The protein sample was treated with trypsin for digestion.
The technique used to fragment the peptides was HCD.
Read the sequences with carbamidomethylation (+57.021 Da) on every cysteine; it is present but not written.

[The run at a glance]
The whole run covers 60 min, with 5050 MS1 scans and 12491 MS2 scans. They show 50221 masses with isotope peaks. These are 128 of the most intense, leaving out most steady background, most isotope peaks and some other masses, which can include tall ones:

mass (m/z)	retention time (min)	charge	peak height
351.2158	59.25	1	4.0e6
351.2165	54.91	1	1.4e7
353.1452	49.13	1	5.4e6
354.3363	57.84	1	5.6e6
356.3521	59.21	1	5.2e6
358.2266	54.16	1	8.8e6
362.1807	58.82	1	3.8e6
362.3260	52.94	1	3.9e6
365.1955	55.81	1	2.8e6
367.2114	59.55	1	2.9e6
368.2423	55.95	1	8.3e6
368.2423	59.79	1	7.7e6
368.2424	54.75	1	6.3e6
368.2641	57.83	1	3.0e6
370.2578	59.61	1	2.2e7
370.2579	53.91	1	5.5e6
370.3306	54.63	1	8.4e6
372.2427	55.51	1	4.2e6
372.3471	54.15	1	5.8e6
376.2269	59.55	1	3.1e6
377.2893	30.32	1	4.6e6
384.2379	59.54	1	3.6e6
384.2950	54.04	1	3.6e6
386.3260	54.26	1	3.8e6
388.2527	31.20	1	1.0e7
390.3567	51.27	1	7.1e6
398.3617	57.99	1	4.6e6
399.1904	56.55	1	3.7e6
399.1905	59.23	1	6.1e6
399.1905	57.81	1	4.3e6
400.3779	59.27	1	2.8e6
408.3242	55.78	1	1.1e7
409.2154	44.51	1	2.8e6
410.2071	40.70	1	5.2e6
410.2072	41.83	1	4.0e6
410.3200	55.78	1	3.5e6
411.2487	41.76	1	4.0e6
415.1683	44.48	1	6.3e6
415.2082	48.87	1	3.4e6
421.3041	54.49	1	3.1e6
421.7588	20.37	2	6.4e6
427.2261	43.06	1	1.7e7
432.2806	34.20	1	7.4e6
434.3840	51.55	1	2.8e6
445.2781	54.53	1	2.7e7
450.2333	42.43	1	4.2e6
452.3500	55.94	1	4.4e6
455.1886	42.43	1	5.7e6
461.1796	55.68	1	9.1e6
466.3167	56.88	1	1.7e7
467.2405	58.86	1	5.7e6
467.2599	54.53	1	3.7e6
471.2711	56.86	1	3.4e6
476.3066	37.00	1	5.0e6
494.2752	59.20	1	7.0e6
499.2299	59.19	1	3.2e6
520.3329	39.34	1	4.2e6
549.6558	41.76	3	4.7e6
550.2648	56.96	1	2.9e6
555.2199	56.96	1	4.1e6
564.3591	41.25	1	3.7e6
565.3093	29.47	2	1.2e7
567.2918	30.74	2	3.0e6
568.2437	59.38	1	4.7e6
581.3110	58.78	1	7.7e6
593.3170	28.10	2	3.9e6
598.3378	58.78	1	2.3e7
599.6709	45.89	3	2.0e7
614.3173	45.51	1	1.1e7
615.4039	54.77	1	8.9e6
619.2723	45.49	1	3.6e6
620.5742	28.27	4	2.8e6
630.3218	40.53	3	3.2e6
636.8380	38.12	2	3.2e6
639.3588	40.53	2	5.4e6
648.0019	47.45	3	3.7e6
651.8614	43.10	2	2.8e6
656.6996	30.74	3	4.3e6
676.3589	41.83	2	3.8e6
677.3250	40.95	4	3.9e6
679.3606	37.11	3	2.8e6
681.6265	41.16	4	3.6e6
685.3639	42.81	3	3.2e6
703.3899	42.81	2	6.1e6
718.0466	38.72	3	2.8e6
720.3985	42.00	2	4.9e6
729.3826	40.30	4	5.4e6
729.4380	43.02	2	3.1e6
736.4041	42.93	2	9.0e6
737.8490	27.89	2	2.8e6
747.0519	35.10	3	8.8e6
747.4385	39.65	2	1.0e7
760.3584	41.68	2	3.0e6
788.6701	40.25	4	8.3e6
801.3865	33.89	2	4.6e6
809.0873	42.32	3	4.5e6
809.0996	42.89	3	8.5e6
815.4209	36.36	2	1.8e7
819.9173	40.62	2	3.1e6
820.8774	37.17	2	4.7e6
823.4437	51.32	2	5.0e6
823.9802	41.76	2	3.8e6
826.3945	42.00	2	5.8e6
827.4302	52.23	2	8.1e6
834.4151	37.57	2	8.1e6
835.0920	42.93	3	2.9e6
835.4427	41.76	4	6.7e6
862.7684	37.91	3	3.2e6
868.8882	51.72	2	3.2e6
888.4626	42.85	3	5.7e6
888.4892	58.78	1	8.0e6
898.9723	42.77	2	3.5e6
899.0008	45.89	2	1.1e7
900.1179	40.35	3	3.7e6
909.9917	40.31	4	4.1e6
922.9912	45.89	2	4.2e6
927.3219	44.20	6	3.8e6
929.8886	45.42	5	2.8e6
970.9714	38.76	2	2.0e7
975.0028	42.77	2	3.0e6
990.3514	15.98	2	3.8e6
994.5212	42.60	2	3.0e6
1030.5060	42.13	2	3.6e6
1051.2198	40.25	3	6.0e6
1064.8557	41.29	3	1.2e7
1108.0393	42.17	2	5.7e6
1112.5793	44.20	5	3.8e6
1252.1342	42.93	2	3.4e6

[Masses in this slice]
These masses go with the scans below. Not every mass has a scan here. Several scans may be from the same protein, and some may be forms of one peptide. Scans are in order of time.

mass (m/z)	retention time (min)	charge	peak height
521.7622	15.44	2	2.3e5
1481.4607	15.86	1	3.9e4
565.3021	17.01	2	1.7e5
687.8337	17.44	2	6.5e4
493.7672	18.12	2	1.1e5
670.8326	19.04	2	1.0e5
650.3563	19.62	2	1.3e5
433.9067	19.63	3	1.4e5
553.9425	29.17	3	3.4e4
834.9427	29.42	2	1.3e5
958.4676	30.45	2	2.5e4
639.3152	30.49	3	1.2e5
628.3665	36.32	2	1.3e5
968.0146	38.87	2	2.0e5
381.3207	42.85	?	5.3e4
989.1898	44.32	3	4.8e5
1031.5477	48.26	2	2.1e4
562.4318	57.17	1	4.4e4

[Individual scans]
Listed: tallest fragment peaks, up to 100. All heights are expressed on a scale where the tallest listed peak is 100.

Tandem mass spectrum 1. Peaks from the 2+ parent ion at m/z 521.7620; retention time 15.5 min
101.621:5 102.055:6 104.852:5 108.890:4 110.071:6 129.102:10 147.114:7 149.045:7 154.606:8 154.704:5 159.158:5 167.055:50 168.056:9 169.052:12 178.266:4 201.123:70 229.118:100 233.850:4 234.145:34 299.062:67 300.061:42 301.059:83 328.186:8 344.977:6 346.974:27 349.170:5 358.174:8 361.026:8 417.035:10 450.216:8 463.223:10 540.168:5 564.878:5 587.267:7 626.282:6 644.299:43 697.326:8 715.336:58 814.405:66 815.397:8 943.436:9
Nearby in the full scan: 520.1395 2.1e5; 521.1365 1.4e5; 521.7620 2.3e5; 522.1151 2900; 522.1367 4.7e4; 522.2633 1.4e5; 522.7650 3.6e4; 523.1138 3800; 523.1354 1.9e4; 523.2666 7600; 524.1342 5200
Peak annotations: [(102.055, "immonium E"), (110.071, "immonium H"), (129.102, "y1-H2O"), (147.114, "y1"), (201.123, "a2"), (229.118, "b2"), (234.145, "y2"), (328.186, "b3"), (349.170, "y3"), (358.174, "y7^2+"), (450.216, "y4"), (463.223, "y9-H2O^2+"), (626.282, "y6-H2O"), (644.299, "y6"), (697.326, "y7-H2O"), (715.336, "y7"), (814.405, "y8"), (943.436, "y9")]
Candidates:
1. VEVAGHTDSK 0.99

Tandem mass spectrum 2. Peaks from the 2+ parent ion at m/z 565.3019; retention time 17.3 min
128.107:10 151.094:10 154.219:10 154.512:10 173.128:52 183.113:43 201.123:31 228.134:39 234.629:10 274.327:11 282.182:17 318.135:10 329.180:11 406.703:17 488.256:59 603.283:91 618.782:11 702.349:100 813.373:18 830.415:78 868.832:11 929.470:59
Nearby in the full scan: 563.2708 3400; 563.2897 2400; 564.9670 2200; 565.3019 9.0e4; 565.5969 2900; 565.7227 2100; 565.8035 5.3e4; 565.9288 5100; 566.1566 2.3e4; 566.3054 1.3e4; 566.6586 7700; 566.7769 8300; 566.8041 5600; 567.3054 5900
Peak annotations: [(173.128, "a2"), (183.113, "b2-H2O"), (201.123, "b2"), (228.134, "int. VQ"), (282.182, "b3-H2O"), (329.180, "int. TVQ"), (406.703, "y7-H2O^2+"), (488.256, "y4"), (603.283, "y5"), (702.349, "y6"), (813.373, "y7-NH3"), (830.415, "y7"), (929.470, "y8")]
Candidates:
1. VTVQVDAQNR 0.99

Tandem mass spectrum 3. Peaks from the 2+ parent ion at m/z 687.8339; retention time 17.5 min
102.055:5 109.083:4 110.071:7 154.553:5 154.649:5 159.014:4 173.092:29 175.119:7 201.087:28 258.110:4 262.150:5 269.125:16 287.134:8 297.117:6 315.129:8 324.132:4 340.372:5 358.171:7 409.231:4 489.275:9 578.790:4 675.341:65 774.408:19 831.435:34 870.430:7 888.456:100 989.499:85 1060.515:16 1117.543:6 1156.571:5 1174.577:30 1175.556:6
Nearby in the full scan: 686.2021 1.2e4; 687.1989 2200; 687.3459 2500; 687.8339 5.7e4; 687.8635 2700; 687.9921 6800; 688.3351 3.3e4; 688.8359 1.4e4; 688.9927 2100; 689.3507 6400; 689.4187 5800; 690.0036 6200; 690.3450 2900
Peak annotations: [(102.055, "immonium E"), (173.092, "a2"), (175.119, "y1"), (201.087, "b2"), (258.110, "b3"), (262.150, "y2"), (287.134, "a4"), (297.117, "b4-H2O"), (315.129, "b4"), (489.275, "y4"), (578.790, "y13-H2O^2+"), (675.341, "y6"), (774.408, "y7"), (831.435, "y8"), (888.456, "y9"), (989.499, "y10"), (1156.571, "y13-H2O"), (1174.577, "y13")]
Candidates:
1. AEGGATGGVGENLSR 0.99

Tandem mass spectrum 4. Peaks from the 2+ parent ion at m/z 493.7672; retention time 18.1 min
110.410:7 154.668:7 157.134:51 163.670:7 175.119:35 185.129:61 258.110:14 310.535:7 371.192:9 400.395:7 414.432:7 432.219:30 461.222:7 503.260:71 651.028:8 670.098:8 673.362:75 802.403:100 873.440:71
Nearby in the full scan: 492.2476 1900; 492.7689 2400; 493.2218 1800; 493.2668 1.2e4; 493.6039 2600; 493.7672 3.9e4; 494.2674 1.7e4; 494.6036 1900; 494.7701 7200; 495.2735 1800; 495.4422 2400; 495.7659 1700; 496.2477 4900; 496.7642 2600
Peak annotations: [(157.134, "a2"), (175.119, "y1"), (185.129, "b2"), (258.110, "int. AEG"), (371.192, "b4"), (432.219, "y4"), (503.260, "y5"), (673.362, "y7"), (802.403, "y8"), (873.440, "y9")]
Candidates:
1. IAEGLAAADR 0.99

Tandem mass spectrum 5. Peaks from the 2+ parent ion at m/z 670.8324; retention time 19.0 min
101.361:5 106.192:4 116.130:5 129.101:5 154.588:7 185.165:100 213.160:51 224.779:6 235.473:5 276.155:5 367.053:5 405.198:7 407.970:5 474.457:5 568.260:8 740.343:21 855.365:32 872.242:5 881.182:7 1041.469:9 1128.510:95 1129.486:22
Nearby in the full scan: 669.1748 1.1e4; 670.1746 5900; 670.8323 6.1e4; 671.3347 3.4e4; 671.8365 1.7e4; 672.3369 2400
Peak annotations: [(129.101, "y1-H2O"), (185.165, "a2"), (213.160, "b2"), (276.155, "y2"), (405.198, "y3"), (568.260, "y4"), (740.343, "y6"), (855.365, "y7"), (1041.469, "y9"), (1128.510, "y10")]
Candidates:
1. IVSSVDATYEEK 0.99

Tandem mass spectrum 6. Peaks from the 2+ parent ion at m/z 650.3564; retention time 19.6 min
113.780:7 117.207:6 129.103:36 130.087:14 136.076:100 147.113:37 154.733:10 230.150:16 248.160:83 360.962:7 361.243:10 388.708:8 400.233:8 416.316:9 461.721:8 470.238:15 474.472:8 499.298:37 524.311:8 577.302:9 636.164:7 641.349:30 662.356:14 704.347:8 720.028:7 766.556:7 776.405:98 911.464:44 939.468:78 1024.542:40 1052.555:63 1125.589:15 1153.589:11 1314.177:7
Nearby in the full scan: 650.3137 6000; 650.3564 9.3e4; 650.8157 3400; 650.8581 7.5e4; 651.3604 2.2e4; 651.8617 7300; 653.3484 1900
Peak annotations: [(129.103, "y1-H2O"), (130.087, "y1-NH3"), (136.076, "immonium Y"), (147.113, "y1"), (230.150, "y2-H2O"), (248.160, "y2"), (361.243, "y3"), (388.708, "b7^2+"), (400.233, "b4"), (461.721, "b8-NH3^2+"), (470.238, "b8^2+"), (499.298, "b5"), (524.311, "y4"), (577.302, "b10^2+"), (641.349, "precursor-H2O^2+"), (662.356, "b6"), (776.405, "b7"), (939.468, "b8"), (1052.555, "b9"), (1125.589, "y10-H2O"), (1153.589, "b10")]
Candidates:
1. RATAVYNYLTK 0.99

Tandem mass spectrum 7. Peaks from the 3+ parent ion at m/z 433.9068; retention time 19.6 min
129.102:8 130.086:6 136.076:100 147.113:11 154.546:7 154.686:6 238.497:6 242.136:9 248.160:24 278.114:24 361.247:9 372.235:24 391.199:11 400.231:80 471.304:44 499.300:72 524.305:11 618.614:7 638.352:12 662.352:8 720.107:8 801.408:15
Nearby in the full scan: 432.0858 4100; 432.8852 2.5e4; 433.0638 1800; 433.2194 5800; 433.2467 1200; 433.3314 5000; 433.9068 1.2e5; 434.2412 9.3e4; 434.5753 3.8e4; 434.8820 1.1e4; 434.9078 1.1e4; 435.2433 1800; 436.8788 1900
Same neutral mass as scan 6, at another charge and at about the same time. The peaks in common include that scan's b4, b5, b6, y1, y2, y3 and y4.
Peak annotations: [(129.102, "y1-H2O"), (130.086, "y1-NH3"), (136.076, "immonium Y"), (147.113, "y1"), (248.160, "y2"), (278.114, "int. YN"), (361.247, "y3"), (372.235, "a4"), (391.199, "int. NYL"), (400.231, "b4"), (471.304, "a5"), (499.300, "b5"), (524.305, "y4"), (638.352, "y5"), (662.352, "b6"), (801.408, "y6")]
Candidates:
1. RATAVYNYLTK 0.99

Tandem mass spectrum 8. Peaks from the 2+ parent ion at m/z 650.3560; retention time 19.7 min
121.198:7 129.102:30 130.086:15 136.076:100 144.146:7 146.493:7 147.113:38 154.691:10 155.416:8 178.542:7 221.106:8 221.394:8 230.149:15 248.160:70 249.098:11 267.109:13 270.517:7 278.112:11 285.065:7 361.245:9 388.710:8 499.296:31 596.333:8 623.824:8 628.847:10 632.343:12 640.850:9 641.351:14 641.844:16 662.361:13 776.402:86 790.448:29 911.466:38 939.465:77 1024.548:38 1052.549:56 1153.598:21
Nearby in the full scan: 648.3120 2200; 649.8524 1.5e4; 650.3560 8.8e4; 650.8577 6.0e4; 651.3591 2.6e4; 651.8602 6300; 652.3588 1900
The same precursor as scan 6 and at about the same time. Recurring here: scan 6's b6, b7, b8, b9, b10, y1, y2 and y3.
Peak annotations: [(129.102, "y1-H2O"), (130.086, "y1-NH3"), (136.076, "immonium Y"), (147.113, "y1"), (230.149, "y2-H2O"), (248.160, "y2"), (278.112, "int. YN"), (361.245, "y3"), (499.296, "b5"), (641.351, "precursor-H2O^2+"), (641.844, "precursor-NH3^2+"), (662.361, "b6"), (776.402, "b7"), (911.466, "a8"), (939.465, "b8"), (1024.548, "a9"), (1052.549, "b9"), (1153.598, "b10")]
Candidates:
1. RATAVYNYLTK 0.99

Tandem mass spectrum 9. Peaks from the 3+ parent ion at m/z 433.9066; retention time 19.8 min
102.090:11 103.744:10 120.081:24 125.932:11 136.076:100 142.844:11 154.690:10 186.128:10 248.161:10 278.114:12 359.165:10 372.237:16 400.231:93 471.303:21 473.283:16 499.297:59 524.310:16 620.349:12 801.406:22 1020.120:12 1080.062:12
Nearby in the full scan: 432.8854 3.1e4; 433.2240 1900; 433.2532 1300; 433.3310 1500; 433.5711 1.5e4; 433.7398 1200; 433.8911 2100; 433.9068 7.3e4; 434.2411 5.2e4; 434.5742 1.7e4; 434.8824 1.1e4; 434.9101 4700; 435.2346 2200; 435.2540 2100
Same neutral mass as scan 6, in a different charge state and at about the same time. Shared peaks include that scan's b4, b5, y2 and y4.
Peak annotations: [(136.076, "immonium Y"), (248.161, "y2"), (278.114, "int. YN"), (372.237, "a4"), (400.231, "b4"), (471.303, "a5"), (499.297, "b5"), (524.310, "y4"), (620.349, "y5-H2O"), (801.406, "y6")]
Candidates:
1. RATAVYNYLTK 0.90

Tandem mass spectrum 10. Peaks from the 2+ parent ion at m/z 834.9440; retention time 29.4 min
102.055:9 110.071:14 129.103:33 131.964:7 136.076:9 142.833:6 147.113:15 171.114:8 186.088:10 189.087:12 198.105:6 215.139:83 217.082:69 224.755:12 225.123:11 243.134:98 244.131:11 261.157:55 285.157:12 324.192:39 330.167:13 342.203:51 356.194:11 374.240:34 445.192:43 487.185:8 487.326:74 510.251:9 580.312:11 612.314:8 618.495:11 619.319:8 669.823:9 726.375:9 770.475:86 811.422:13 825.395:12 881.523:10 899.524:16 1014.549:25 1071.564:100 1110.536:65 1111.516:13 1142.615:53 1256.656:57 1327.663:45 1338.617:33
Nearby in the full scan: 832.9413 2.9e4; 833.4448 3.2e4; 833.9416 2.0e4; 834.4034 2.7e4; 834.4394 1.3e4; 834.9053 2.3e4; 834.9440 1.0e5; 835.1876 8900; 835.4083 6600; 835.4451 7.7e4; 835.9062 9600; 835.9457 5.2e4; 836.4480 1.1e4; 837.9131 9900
Peak annotations: [(102.055, "a1"), (129.103, "y1-H2O"), (147.113, "y1"), (171.114, "int. VA"), (186.088, "int. AN"), (215.139, "a2"), (225.123, "b2-H2O"), (243.134, "b2"), (244.131, "y2-NH3"), (261.157, "y2"), (285.157, "int. VAN"), (324.192, "b3-H2O"), (342.203, "b3"), (356.194, "int. VANA"), (374.240, "y3"), (487.326, "y4"), (510.251, "b5-NH3"), (580.312, "b6-H2O"), (770.475, "y7"), (881.523, "y8-H2O"), (899.524, "y8"), (1014.549, "y9"), (1071.564, "y10"), (1142.615, "y11"), (1256.656, "y12")]
Candidates:
1. EIVANAGDEPSVIINK 0.99

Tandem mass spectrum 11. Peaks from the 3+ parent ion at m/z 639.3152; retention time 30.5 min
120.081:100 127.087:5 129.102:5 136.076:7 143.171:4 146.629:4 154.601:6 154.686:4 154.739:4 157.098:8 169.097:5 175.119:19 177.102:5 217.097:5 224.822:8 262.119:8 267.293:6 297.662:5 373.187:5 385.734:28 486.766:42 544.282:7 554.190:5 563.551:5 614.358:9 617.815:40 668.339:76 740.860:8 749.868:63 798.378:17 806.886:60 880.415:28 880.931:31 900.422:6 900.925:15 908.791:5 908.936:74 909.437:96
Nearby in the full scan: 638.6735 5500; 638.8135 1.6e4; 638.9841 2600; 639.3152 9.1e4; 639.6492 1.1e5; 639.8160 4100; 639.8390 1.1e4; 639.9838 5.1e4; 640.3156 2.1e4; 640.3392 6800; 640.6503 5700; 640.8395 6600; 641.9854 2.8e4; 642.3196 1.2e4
Peak annotations: [(120.081, "immonium F"), (129.102, "a2"), (136.076, "immonium Y"), (157.098, "b2"), (175.119, "y1"), (262.119, "int. FN"), (385.734, "y6^2+"), (486.766, "y8^2+"), (544.282, "y9^2+"), (614.358, "y5"), (617.815, "y10^2+"), (668.339, "y11^2+"), (740.860, "y12-H2O^2+"), (749.868, "y12^2+"), (798.378, "y13-NH3^2+"), (806.886, "y13^2+"), (880.415, "y14^2+"), (900.422, "y15-NH3^2+"), (908.936, "y15^2+"), (909.437, "y15^2+ iso1")]
Candidates:
1. VGFNYTFDSDRPTQLR 0.99

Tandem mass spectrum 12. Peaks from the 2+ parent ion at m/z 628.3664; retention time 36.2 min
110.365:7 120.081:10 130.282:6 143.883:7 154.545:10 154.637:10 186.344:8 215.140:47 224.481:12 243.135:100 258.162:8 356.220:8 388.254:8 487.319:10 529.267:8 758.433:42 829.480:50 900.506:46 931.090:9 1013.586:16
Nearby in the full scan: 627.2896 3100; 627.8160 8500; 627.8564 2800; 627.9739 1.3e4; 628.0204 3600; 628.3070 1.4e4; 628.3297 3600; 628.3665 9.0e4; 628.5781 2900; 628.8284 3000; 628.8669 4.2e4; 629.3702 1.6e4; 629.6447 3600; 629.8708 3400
Peak annotations: [(215.140, "a2"), (243.135, "b2"), (356.220, "b3"), (388.254, "y3"), (487.319, "y4"), (758.433, "y7"), (829.480, "y8"), (900.506, "y9"), (1013.586, "y10")]
Candidates:
1. LELAAGVDVQIK 0.99

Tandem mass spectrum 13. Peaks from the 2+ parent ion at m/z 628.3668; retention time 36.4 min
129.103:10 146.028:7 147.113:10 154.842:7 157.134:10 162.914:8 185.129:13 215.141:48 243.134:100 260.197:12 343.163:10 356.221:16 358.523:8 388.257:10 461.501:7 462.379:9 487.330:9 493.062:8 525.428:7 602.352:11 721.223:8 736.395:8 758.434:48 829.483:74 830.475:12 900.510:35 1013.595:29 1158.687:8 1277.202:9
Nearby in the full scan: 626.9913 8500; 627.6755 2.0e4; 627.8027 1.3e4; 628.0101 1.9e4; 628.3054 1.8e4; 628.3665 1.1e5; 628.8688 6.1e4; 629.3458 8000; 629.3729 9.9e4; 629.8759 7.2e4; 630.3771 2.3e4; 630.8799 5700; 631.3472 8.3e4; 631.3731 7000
Same precursor as scan 12 and at about the same time. Shared peaks include that scan's b2, b3, y3, y4, y7, y8, y9 and y10.
Peak annotations: [(129.103, "y1-H2O"), (147.113, "y1"), (157.134, "int. LA-CO"), (185.129, "int. LA"), (215.141, "a2"), (243.134, "b2"), (260.197, "y2"), (343.163, "int. DVQ"), (356.221, "b3"), (388.257, "y3"), (487.330, "y4"), (602.352, "y5"), (758.434, "y7"), (829.483, "y8"), (900.510, "y9"), (1013.595, "y10")]
Candidates:
1. LELAAGVDVQIK 0.99

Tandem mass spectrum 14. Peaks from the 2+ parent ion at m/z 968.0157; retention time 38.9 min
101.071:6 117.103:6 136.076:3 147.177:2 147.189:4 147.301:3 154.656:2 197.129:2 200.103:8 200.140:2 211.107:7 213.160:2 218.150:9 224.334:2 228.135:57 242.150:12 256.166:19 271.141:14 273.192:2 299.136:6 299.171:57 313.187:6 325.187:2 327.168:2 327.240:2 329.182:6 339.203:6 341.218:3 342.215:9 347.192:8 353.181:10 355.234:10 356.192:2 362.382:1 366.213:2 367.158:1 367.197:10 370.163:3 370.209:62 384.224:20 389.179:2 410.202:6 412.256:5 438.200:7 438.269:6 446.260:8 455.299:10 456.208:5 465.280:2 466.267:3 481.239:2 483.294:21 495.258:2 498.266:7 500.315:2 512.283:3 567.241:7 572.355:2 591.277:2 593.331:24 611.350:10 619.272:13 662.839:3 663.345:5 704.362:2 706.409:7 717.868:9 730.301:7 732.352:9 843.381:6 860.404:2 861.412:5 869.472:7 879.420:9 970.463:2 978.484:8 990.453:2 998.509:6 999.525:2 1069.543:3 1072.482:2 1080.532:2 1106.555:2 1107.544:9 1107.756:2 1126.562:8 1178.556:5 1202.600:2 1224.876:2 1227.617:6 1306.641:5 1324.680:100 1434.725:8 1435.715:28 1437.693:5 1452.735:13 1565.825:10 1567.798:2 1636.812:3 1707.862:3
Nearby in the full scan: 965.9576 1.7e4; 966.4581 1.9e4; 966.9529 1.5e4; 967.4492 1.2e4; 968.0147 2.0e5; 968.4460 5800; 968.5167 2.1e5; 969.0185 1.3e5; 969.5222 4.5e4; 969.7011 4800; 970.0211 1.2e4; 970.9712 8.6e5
Peak annotations: [(101.071, "immonium Q"), (136.076, "immonium Y"), (200.103, "int. QA"), (200.140, "a2"), (211.107, "b2-NH3"), (218.150, "y2"), (228.135, "b2"), (242.150, "int. IQ"), (256.166, "int. AAI"), (271.141, "int. QAA"), (299.171, "b3"), (313.187, "int. AIQ"), (327.168, "int. QPT"), (329.182, "y3-H2O"), (339.203, "int. IQP"), (342.215, "a4"), (347.192, "y3"), (353.181, "b4-NH3"), (370.209, "b4"), (384.224, "int. QAAI"), (446.260, "y4"), (455.299, "a5"), (456.208, "int. PTGAE"), (465.280, "b5-H2O"), (466.267, "b5-NH3"), (483.294, "b5"), (593.331, "y5"), (611.350, "b6"), (619.272, "int. PTGAEY"), (662.839, "y12^2+"), (706.409, "y6"), (717.868, "y13-H2O^2+"), (869.472, "y7"), (998.509, "y8"), (1069.543, "y9"), (1126.562, "y10"), (1227.617, "y11"), (1324.680, "y12"), (1434.725, "y13-H2O"), (1435.715, "y13-NH3"), (1452.735, "y13"), (1565.825, "y14"), (1707.862, "y16")]
Candidates:
1. VQAAIQPTGAEYIFVEAK 0.99

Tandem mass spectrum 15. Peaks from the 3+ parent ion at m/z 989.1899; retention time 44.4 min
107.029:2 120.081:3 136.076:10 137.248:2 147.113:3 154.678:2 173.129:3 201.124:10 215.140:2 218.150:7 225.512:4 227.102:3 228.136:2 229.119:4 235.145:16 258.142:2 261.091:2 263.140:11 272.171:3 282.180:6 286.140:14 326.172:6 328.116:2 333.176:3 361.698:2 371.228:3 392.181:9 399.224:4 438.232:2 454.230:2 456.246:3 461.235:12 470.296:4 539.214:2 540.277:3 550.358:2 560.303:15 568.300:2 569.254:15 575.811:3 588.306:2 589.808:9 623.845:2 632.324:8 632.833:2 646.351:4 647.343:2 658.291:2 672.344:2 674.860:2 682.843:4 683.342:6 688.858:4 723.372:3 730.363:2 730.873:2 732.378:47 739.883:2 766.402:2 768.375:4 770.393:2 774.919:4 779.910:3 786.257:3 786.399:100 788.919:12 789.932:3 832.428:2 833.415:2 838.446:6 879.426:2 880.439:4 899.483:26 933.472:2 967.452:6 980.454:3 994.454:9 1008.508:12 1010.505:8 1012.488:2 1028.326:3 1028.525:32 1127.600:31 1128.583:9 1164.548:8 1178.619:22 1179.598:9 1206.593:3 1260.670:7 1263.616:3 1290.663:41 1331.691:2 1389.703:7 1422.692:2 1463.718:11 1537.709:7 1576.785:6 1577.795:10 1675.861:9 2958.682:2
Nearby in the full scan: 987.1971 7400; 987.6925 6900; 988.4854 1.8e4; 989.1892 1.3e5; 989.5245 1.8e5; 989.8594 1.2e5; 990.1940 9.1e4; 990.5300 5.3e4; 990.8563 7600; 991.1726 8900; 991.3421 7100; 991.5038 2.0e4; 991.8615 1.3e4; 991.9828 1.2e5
Peak annotations: [(136.076, "immonium Y"), (147.113, "y1"), (173.129, "a2"), (201.124, "b2"), (218.150, "y2"), (227.102, "int. PE"), (228.136, "int. VGA"), (229.119, "int. DL"), (235.145, "int. VY-CO"), (263.140, "int. VY"), (282.180, "b3-H2O"), (286.140, "int. LGD"), (326.172, "int. PEV"), (333.176, "y3"), (371.228, "int. TVGI"), (392.181, "int. YVE"), (399.224, "int. LLGD"), (454.230, "int. PEVGA"), (461.235, "y5"), (470.296, "b5"), (560.303, "y6"), (569.254, "int. PEVGAD"), (589.808, "b12^2+"), (646.351, "b13^2+"), (674.860, "b14^2+"), (723.372, "b15-H2O^2+"), (732.378, "b15^2+"), (779.910, "b16-H2O^2+"), (786.399, "y8"), (788.919, "b16^2+"), (838.446, "b17^2+"), (899.483, "y9"), (1008.508, "b10"), (1010.505, "y10-H2O"), (1028.525, "y10"), (1127.600, "y11"), (1178.619, "b12"), (1290.663, "y12"), (1331.691, "b14-NH3")]
Candidates:
1. VTVGISDHAQGLLGDLVYVELPEVGADAK 0.99

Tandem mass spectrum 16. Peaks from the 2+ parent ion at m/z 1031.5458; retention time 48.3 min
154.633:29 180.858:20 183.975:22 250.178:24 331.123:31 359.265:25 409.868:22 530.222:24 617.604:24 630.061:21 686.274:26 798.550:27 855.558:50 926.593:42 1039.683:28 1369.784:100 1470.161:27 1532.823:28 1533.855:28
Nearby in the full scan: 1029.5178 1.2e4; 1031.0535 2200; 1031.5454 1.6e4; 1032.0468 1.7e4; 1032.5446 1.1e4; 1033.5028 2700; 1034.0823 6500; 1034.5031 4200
Peak annotations: [(331.123, "b4"), (359.265, "y3"), (530.222, "b6"), (798.550, "y7"), (855.558, "y8"), (926.593, "y9"), (1039.683, "y10"), (1369.784, "y14")]
Candidates:
1. DGASAQYGSDAIAGVINIVLK 0.90

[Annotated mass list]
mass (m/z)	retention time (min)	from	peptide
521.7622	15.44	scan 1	VEVAGHTDSK
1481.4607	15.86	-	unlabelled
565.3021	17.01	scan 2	VTVQVDAQNR
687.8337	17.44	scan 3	AEGGATGGVGENLSR
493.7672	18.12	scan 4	IAEGLAAADR
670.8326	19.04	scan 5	IVSSVDATYEEK
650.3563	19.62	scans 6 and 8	RATAVYNYLTK
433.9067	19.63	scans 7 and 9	RATAVYNYLTK
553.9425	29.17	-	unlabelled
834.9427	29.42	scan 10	EIVANAGDEPSVIINK
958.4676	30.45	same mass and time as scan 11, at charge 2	VGFNYTFDSDRPTQLR
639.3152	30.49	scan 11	VGFNYTFDSDRPTQLR
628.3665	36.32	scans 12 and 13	LELAAGVDVQIK
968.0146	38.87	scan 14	VQAAIQPTGAEYIFVEAK
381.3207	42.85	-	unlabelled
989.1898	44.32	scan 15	VTVGISDHAQGLLGDLVYVELPEVGADAK
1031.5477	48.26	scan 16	DGASAQYGSDAIAGVINIVLK
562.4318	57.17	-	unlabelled